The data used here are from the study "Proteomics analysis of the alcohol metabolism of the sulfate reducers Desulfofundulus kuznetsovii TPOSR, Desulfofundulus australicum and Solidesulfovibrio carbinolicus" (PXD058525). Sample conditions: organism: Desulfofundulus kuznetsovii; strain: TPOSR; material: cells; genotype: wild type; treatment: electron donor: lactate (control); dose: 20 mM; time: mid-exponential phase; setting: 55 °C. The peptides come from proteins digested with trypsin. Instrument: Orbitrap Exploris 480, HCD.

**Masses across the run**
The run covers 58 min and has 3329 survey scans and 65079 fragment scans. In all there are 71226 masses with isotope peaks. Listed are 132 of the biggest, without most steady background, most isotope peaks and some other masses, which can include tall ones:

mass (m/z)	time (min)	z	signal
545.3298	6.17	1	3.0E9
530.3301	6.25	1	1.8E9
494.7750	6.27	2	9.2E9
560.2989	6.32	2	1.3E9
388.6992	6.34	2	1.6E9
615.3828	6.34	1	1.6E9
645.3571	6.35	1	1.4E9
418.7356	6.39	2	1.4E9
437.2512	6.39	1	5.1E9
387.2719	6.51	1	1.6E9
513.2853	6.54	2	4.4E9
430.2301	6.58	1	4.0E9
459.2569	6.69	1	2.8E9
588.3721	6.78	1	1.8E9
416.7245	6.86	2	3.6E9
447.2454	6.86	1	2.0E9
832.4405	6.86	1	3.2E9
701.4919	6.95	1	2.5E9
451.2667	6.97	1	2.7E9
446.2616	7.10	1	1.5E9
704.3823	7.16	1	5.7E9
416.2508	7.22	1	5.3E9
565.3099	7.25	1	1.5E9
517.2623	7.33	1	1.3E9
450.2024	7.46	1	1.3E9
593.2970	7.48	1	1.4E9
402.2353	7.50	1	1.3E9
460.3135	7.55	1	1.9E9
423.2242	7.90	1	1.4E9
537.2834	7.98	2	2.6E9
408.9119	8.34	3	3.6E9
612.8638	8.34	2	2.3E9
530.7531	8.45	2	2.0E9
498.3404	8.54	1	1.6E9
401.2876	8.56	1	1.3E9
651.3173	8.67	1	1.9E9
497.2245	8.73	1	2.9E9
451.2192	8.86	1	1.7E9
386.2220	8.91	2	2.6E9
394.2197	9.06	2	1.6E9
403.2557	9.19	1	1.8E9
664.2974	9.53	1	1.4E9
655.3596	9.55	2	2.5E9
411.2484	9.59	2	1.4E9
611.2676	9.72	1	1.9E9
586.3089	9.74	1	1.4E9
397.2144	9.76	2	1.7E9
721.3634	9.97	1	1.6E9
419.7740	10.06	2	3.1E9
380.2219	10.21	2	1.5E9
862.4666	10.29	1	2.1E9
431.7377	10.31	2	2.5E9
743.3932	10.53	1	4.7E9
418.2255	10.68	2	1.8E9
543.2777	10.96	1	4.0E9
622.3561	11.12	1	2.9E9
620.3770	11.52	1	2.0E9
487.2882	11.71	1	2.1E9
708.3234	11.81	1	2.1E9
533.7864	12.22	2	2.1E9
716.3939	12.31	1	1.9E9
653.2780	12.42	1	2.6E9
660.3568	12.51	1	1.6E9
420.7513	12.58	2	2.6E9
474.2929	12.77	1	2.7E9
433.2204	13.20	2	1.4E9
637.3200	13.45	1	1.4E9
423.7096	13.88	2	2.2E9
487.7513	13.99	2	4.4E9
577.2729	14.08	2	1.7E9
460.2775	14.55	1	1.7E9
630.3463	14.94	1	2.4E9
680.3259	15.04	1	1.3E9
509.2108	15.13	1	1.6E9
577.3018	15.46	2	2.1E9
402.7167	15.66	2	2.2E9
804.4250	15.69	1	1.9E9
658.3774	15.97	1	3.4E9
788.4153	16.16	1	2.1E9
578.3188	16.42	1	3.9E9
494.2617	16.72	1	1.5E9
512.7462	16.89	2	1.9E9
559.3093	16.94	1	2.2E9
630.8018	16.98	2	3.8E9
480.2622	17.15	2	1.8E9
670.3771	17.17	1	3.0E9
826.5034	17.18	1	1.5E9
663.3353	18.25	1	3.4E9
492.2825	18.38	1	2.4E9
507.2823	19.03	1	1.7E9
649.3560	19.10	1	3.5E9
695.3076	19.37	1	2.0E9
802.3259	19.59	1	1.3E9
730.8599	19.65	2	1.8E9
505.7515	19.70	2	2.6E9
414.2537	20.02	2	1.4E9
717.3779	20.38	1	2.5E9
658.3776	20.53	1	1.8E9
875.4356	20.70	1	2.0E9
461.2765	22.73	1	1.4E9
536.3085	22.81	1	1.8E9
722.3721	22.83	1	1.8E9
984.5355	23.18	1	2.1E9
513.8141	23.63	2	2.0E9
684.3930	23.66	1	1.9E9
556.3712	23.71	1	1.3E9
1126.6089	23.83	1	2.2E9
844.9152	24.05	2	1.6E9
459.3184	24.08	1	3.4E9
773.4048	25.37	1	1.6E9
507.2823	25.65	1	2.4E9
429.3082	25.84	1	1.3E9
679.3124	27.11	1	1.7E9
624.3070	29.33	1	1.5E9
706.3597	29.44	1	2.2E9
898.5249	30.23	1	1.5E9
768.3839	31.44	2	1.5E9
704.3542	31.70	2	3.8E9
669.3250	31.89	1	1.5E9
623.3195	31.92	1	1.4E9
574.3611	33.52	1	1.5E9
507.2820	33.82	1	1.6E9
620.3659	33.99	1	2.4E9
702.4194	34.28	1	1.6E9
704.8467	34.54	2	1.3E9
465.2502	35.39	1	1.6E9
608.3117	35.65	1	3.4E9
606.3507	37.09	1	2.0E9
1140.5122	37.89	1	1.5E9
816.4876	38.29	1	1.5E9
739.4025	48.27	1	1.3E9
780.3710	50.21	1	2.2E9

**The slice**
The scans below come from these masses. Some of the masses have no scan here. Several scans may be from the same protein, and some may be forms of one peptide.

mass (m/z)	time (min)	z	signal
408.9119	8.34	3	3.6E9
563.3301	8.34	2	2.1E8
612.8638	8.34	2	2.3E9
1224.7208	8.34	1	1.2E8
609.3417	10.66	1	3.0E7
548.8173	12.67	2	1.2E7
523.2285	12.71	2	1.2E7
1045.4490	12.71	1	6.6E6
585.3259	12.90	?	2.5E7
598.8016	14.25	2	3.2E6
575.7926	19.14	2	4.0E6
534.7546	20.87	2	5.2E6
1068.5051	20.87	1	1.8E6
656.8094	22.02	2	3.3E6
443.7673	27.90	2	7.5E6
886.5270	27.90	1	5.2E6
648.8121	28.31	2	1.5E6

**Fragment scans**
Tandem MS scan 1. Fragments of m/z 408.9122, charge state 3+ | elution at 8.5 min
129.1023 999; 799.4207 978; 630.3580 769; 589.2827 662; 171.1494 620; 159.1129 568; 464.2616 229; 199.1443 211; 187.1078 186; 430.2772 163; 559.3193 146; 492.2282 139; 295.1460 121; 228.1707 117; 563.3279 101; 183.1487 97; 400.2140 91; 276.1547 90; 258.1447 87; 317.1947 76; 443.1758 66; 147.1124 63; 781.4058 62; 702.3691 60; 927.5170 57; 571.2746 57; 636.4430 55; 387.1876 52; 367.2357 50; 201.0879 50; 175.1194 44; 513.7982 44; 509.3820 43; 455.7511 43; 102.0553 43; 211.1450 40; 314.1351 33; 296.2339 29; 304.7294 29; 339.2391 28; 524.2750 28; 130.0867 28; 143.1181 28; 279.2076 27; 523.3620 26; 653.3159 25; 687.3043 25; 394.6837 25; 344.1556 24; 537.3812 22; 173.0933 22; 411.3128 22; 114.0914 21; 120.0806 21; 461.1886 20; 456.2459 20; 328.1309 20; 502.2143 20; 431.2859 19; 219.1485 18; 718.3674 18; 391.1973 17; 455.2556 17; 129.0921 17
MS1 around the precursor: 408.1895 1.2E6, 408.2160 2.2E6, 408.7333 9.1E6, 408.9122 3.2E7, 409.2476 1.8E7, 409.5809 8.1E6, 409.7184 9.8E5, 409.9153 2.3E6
Top candidate: VVVKPLPSEEK
Est. probability: 0.99
Annotated peaks:
102.0553: immonium E
129.1023: y_1-H2O+
130.0867: y_1-NH3+
147.1124: y_1+
171.1494: a_2+
183.1487: internal PL-CO
199.1443: b_2+
211.1450: internal PL
228.1707: internal VK
258.1447: y_2-H2O+
276.1547: y_2+
295.1460: y_5++
314.1351: internal PSE
339.2391: internal KPL
387.1876: y_3-H2O+
400.2140: y_7++
443.1758: internal PSEE
455.2556: y_8-H2O++
455.7511: y_8-NH3++
464.2616: y_8++
492.2282: y_4+
513.7982: y_9++
523.3620: b_5+
524.2750: internal PLPSE
563.3279: y_10++
571.2746: y_5-H2O+
589.2827: y_5+
636.4430: b_6+
653.3159: internal PLPSEE
702.3691: y_6+
781.4058: y_7-H2O+
799.4207: y_7+
927.5170: y_8+

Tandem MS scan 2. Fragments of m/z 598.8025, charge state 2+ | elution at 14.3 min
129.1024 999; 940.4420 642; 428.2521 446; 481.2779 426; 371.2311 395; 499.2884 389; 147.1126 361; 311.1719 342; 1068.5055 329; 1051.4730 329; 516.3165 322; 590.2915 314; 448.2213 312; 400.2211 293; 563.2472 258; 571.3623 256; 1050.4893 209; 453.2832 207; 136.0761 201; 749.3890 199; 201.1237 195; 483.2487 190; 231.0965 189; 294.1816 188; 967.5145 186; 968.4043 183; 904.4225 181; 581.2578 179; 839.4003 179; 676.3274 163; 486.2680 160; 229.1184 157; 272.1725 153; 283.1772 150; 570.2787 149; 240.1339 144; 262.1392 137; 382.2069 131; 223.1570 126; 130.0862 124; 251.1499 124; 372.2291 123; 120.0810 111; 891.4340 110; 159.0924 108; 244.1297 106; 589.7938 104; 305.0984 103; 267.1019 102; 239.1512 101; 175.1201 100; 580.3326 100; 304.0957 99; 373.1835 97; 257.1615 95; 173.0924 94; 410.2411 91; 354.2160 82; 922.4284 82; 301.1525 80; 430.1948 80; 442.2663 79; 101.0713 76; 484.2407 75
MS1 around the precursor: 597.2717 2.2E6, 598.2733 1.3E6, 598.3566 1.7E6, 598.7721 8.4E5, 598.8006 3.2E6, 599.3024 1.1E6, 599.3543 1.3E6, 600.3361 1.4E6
Top candidate: KQTYIDWDK
Est. probability: 0.99
Annotated peaks:
101.0713: immonium Q
129.1024: y_1-H2O+
130.0862: y_1-NH3+
136.0761: immonium Y
147.1126: y_1+
159.0924: immonium W
239.1512: b_2-H2O+
240.1339: b_2-NH3+
244.1297: y_2-H2O+
257.1615: b_2+
262.1392: y_2+
448.2213: y_3+
563.2472: y_4+
589.7938: p-H2O++
590.2915: p-NH3++
676.3274: y_5+
749.3890: b_6+
839.4003: y_6+
922.4284: y_7-H2O+
940.4420: y_7+
1050.4893: b_8+
1051.4730: y_8-NH3+
1068.5055: y_8+

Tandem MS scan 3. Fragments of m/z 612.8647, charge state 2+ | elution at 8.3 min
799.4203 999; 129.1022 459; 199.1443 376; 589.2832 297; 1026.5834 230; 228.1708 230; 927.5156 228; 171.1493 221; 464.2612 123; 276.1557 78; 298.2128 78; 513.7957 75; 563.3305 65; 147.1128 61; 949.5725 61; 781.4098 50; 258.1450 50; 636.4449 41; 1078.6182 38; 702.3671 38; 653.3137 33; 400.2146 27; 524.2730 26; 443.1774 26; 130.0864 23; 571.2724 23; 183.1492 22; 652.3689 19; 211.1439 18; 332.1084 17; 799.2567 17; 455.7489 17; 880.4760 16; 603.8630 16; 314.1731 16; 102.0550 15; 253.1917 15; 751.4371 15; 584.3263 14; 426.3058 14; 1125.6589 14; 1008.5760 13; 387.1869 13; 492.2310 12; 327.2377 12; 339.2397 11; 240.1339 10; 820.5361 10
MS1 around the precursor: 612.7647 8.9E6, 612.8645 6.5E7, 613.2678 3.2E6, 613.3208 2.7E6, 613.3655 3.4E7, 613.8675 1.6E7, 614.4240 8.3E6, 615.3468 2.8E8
The same neutral mass as scan 1, in a different charge state and at about the same time. Shared peaks include that scan's y_5+, y_6+, y_7+, y_7++, y_8+, y_8++, y_9++ and y_10++.
Top candidate: VVVKPLPSEEK
Est. probability: 0.99
Annotated peaks:
102.0550: immonium E
129.1022: y_1-H2O+
130.0864: y_1-NH3+
147.1128: y_1+
171.1493: a_2+
183.1492: internal PL-CO
199.1443: b_2+
211.1439: internal PL
228.1708: internal VK
258.1450: y_2-H2O+
276.1557: y_2+
298.2128: b_3+
327.2377: internal VVK
339.2397: internal KPL
387.1869: y_3-H2O+
400.2146: y_7++
426.3058: b_4+
443.1774: internal PSEE
455.7489: y_8-NH3++
464.2612: y_8++
492.2310: y_4+
513.7957: y_9++
524.2730: internal PLPSE
563.3305: y_10++
571.2724: y_5-H2O+
589.2832: y_5+
603.8630: p-H2O++
636.4449: b_6+
653.3137: internal PLPSEE
702.3671: y_6+
781.4098: y_7-H2O+
799.4203: y_7+
820.5361: b_8+
927.5156: y_8+
949.5725: b_9+
1008.5760: y_9-H2O+
1026.5834: y_9+
1078.6182: b_10+
1125.6589: y_10+

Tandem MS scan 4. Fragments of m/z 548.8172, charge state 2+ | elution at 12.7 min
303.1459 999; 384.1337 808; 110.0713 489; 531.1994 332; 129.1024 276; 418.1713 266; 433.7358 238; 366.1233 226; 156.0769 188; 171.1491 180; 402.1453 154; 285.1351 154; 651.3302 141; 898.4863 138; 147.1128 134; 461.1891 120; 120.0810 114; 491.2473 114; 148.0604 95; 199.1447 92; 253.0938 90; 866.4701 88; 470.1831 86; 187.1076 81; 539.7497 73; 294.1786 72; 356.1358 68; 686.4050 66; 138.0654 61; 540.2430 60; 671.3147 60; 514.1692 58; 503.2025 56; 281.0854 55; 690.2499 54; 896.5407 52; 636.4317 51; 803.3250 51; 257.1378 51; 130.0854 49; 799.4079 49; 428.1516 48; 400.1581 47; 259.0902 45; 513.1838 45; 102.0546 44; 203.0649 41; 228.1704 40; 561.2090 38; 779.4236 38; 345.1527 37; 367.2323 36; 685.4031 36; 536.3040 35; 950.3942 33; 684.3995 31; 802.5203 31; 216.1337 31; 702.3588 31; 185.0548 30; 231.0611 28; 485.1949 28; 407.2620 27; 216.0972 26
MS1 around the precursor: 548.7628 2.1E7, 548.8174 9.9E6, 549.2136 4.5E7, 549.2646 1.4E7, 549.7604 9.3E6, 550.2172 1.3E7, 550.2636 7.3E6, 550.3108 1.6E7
Compared with scan 1, the neutral mass is about 128.09 Da lighter. Shared peaks include scan 1's b_2+ and b_6+. Shifted by that mass: scan 1's y_2+ to 148.0604 (y_1+ here), y_5+ to 461.1891 (y_4+ here), y_7+ to 671.3147 (y_6+ here), y_8+ to 799.4079 (y_7+ here).
Top candidate: VVVKPLPSEE
Est. probability: 0.80
Annotated peaks:
102.0546: immonium E
148.0604: y_1+
171.1491: a_2+
199.1447: b_2+
259.0902: y_2-H2O+
461.1891: y_4+
636.4317: b_6+
671.3147: y_6+
799.4079: y_7+
802.5203: b_8-H2O+
898.4863: y_8+

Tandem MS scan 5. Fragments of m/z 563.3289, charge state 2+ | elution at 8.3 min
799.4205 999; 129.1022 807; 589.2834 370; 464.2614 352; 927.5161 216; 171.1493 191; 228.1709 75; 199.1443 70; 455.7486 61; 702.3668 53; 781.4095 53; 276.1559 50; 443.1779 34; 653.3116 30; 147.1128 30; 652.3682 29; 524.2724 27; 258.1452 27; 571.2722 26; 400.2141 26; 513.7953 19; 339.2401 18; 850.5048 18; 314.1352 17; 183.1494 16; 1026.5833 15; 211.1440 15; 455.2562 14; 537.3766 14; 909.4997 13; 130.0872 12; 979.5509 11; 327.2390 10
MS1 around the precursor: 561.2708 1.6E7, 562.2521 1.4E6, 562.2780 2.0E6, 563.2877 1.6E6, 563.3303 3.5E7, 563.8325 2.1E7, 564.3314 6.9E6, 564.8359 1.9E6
Relative to scan 1, the neutral mass is about 99.07 Da lighter. The two peak together, so the shorter may have broken off the longer in the ion source. Shared peaks include that scan's y_2+, y_5+, y_6+, y_7+, y_7++, y_8+, y_8++ and y_9++. Shifted by that mass: that scan's b_6+ to 537.3766 (b_5+ here).
Top candidate: VVKPLPSEEK
Est. probability: 0.99
Annotated peaks:
129.1022: y_1-H2O+
130.0872: y_1-NH3+
147.1128: y_1+
171.1493: a_2+
183.1494: internal PL-CO
199.1443: b_2+
211.1440: internal PL
228.1709: internal VK
258.1452: y_2-H2O+
276.1559: y_2+
314.1352: internal PSE
327.2390: b_3+
339.2401: internal KPL
400.2141: y_7++
443.1779: internal PSEE
455.2562: y_8-H2O++
455.7486: y_8-NH3++
464.2614: y_8++
513.7953: y_9++
524.2724: internal PLPSE
537.3766: b_5+
571.2722: y_5-H2O+
589.2834: y_5+
653.3116: internal PLPSEE
702.3668: y_6+
781.4095: y_7-H2O+
799.4205: y_7+
850.5048: b_8+
909.4997: y_8-H2O+
927.5161: y_8+
979.5509: b_9+
1026.5833: y_9+

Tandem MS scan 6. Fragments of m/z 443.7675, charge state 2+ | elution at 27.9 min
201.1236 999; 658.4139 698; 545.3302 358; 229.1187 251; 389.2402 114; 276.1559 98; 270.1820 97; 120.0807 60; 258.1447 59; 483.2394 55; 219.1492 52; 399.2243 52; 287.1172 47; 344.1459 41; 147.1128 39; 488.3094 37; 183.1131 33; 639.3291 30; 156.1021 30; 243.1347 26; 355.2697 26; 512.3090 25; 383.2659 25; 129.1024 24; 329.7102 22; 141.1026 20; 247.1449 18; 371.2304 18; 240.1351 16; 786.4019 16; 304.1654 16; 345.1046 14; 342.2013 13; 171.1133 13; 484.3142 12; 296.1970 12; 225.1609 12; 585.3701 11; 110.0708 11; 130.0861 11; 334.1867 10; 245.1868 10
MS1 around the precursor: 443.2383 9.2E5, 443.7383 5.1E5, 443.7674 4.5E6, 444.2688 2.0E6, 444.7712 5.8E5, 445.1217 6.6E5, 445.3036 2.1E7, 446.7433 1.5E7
Top candidate: DILGVIEK
Est. probability: 0.99
Annotated peaks:
129.1024: y_1-H2O+
130.0861: y_1-NH3+
147.1128: y_1+
171.1133: internal LG
201.1236: a_2+
229.1187: b_2+
243.1347: internal IE
258.1447: y_2-H2O+
270.1820: internal LGV
276.1559: y_2+
329.7102: y_6++
342.2013: b_3+
371.2304: y_3-H2O+
383.2659: internal ILGV
389.2402: y_3+
399.2243: b_4+
488.3094: y_4+
545.3302: y_5+
658.4139: y_6+

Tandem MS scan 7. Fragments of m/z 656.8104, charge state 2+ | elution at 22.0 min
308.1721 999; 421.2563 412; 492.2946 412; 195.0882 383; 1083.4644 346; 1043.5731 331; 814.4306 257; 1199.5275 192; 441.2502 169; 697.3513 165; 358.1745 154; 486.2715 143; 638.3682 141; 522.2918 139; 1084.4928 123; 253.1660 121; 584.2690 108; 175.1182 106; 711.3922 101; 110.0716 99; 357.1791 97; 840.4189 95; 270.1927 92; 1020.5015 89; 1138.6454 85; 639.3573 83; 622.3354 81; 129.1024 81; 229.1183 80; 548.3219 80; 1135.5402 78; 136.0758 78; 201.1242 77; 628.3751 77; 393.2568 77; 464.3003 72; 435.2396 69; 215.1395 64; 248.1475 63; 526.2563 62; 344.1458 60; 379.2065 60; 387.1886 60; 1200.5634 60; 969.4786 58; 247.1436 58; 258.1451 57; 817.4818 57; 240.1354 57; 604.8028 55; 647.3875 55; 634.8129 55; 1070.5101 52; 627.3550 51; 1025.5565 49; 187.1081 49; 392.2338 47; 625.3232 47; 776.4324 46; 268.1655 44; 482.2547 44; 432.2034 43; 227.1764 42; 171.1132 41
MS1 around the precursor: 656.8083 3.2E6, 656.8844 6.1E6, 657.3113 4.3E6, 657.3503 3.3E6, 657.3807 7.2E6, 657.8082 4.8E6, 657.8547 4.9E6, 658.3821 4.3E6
Top candidate: IDDEEYLIM[+15.9949]R
Est. probability: 0.90
Annotated peaks:
136.0758: immonium Y
175.1182: y_1+
201.1242: a_2+
229.1183: b_2+
344.1458: b_3+
435.2396: y_3+
548.3219: y_4+
647.3875: y_5-CH4SO+
711.3922: y_5+
776.4324: y_6-CH4SO+
840.4189: y_6+
969.4786: y_7+
1020.5015: y_8-CH4SO+
1084.4928: y_8+
1199.5275: y_9+

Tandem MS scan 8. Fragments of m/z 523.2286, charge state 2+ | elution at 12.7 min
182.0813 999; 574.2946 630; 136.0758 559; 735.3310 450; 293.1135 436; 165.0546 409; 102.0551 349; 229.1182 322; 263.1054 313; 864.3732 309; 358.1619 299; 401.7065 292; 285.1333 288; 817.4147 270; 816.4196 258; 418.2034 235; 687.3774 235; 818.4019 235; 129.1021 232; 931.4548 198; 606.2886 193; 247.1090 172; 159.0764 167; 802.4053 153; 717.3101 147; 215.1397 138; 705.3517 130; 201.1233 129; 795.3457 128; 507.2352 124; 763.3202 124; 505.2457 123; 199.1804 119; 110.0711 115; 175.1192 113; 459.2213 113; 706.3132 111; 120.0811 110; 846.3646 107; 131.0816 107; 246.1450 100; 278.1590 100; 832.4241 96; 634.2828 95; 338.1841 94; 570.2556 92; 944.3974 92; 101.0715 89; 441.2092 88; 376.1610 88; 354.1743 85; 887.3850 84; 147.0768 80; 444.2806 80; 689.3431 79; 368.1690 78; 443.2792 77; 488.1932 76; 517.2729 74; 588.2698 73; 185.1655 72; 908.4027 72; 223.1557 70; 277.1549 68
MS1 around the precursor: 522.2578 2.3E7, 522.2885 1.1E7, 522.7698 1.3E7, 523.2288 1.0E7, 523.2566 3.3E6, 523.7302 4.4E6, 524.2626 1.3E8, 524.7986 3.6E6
Top candidate: TGGKDFEEY
Est. probability: 0.99
Annotated peaks:
102.0551: immonium E
120.0811: immonium F
131.0816: a_2+
136.0758: immonium Y
159.0764: b_2+
182.0813: y_1+
293.1135: y_2-H2O+
368.1690: b_7++
441.2092: b_5-H2O+
459.2213: b_5+
606.2886: b_6+
735.3310: b_7+
846.3646: b_8-H2O+
864.3732: b_8+
887.3850: y_7+
944.3974: y_8+

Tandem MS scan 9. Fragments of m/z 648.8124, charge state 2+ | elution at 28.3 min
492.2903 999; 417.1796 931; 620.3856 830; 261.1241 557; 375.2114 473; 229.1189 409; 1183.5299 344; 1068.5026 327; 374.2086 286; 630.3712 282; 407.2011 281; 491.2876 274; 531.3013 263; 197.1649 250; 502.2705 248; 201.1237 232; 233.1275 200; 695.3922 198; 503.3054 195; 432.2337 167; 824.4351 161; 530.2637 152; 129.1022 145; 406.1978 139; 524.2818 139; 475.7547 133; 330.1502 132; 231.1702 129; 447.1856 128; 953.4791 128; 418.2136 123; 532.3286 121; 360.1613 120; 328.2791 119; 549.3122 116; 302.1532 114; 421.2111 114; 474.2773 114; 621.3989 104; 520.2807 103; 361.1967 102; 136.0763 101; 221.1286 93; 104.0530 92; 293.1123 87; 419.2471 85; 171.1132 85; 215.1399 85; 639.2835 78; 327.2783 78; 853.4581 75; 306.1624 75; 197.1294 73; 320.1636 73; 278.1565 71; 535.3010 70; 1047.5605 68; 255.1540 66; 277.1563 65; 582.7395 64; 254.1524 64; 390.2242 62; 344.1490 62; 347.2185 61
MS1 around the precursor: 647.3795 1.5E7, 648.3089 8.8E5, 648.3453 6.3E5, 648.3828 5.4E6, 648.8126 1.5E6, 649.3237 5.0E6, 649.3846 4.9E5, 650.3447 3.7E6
Compared with scan 7, this peptide measures about 16.00 Da lighter. Shared peaks include that scan's b_2+ and b_3+. Moved by the same mass: that scan's y_3+ to 419.2471, y_4+ to 532.3286, y_5+ to 695.3922, y_6+ to 824.4351, y_7+ to 953.4791.
Top candidate: IDDEEYLIMR
Est. probability: 0.99
Annotated peaks:
104.0530: immonium M
136.0763: immonium Y
201.1237: a_2+
229.1189: b_2+
306.1624: y_2+
344.1490: b_3+
419.2471: y_3+
532.3286: y_4+
695.3922: y_5+
824.4351: y_6+
953.4791: y_7+
1068.5026: y_8+
1183.5299: y_9+

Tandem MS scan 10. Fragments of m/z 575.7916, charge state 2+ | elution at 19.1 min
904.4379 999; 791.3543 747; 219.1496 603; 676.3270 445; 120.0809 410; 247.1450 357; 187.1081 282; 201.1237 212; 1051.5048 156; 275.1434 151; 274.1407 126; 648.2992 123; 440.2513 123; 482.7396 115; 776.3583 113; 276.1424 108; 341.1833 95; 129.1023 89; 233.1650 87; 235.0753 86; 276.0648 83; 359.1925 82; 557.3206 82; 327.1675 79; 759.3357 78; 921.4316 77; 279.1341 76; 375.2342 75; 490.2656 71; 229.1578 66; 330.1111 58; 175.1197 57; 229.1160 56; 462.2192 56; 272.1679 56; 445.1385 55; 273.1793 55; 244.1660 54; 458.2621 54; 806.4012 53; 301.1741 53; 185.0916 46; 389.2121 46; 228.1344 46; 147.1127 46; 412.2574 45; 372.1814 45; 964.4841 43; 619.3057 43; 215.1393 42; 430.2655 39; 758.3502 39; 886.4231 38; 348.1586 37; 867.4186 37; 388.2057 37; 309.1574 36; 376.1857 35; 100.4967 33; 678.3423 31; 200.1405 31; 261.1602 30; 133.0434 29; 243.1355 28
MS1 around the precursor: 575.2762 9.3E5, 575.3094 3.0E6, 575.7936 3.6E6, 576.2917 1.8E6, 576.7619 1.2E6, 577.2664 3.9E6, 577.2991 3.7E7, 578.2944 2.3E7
Top candidate: VFLDGEDVTR
Est. probability: 0.99
Annotated peaks:
120.0809: immonium F
175.1197: y_1+
201.1237: internal VT
219.1496: a_2+
233.1650: internal FL-CO
247.1450: b_2+
261.1602: internal FL
375.2342: y_3+
376.1857: internal FLD
490.2656: y_4+
619.3057: y_5+
676.3270: y_6+
776.3583: b_7+
791.3543: y_7+
886.4231: y_8-H2O+
904.4379: y_8+
1051.5048: y_9+

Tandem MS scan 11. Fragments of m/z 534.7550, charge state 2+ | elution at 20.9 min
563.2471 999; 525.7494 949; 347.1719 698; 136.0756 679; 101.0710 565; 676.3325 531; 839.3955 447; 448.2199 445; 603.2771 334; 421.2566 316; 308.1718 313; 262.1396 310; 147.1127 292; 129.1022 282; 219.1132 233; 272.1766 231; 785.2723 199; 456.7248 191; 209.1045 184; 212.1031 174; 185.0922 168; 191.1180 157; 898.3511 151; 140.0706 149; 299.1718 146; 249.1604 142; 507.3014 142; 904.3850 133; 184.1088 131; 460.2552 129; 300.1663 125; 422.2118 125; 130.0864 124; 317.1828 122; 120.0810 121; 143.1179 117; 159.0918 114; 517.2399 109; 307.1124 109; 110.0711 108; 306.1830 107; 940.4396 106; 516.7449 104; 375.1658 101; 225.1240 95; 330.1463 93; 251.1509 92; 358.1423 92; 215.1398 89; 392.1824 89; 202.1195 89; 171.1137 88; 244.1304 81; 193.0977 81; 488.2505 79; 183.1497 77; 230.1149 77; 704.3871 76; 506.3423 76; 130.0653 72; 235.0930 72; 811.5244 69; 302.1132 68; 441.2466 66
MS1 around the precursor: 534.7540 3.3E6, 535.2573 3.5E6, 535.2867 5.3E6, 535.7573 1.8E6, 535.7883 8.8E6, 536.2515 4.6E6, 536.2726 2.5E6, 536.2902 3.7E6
Compared with scan 2, the neutral mass is about 128.10 Da lighter. The peaks in common include scan 2's y_1+, y_2+, y_3+, y_4+, y_5+, y_6+ and y_7+.
Top candidate: QTYIDWDK
Est. probability: 0.99
Annotated peaks:
101.0710: a_1+
129.1022: y_1-H2O+
130.0864: y_1-NH3+
136.0756: immonium Y
147.1127: y_1+
159.0918: immonium W
202.1195: a_2+
212.1031: b_2-H2O+
230.1149: b_2+
244.1304: y_2-H2O+
262.1396: y_2+
302.1132: internal DW
375.1658: b_3-H2O+
392.1824: internal YID
448.2199: y_3+
488.2505: b_4-H2O+
525.7494: p-H2O++
563.2471: y_4+
603.2771: b_5-H2O+
676.3325: y_5+
839.3955: y_6+
904.3850: b_7-H2O+
940.4396: y_7+

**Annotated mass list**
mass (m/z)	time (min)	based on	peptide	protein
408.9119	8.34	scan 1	VVVKPLPSEEK	groES
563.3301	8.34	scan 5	VVKPLPSEEK	groES
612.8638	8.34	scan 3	VVVKPLPSEEK	groES
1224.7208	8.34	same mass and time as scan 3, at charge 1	VVVKPLPSEEK	groES
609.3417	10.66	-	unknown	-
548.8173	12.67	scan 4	VVVKPLPSEE (uncertain)	groES, if the peptide is right
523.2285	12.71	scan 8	TGGKDFEEY	Heterodisulfide reductase subunit A (A0A1M5BTQ4)
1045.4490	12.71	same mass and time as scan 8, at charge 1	TGGKDFEEY	Heterodisulfide reductase subunit A (A0A1M5BTQ4)
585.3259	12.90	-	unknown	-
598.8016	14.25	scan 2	KQTYIDWDK	Heterodisulfide reductase subunit A (A0A1M5BTQ4)
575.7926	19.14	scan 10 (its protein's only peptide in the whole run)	VFLDGEDVTR	cmk (rests on one peptide)
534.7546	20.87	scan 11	QTYIDWDK	Heterodisulfide reductase subunit A (A0A1M5BTQ4)
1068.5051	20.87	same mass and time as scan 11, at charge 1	QTYIDWDK	Heterodisulfide reductase subunit A (A0A1M5BTQ4)
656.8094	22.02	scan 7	IDDEEYLIM[+15.9949]R	groES
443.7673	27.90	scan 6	DILGVIEK	groES
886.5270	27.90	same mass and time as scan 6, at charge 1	DILGVIEK	groES
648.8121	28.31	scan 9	IDDEEYLIMR	groES

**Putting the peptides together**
- Scans 1, 3, 5, 6, 7 and 9: 4 peptides of Co-chaperonin GroES (groES, A0A1M6E6F8, Desulfofundulus thermosubterraneus). These scans cover residues 10-20, 77-86 and 89-96 of its 96 residues. Scan 4 may belong here too.
- Scans 2, 8 and 11: 3 peptides of Heterodisulfide reductase subunit A (SAMN02745218_02306, A0A1M5BTQ4, Desulfofundulus australicus). These scans cover residues 235-243 and 452-460 of its 669 residues.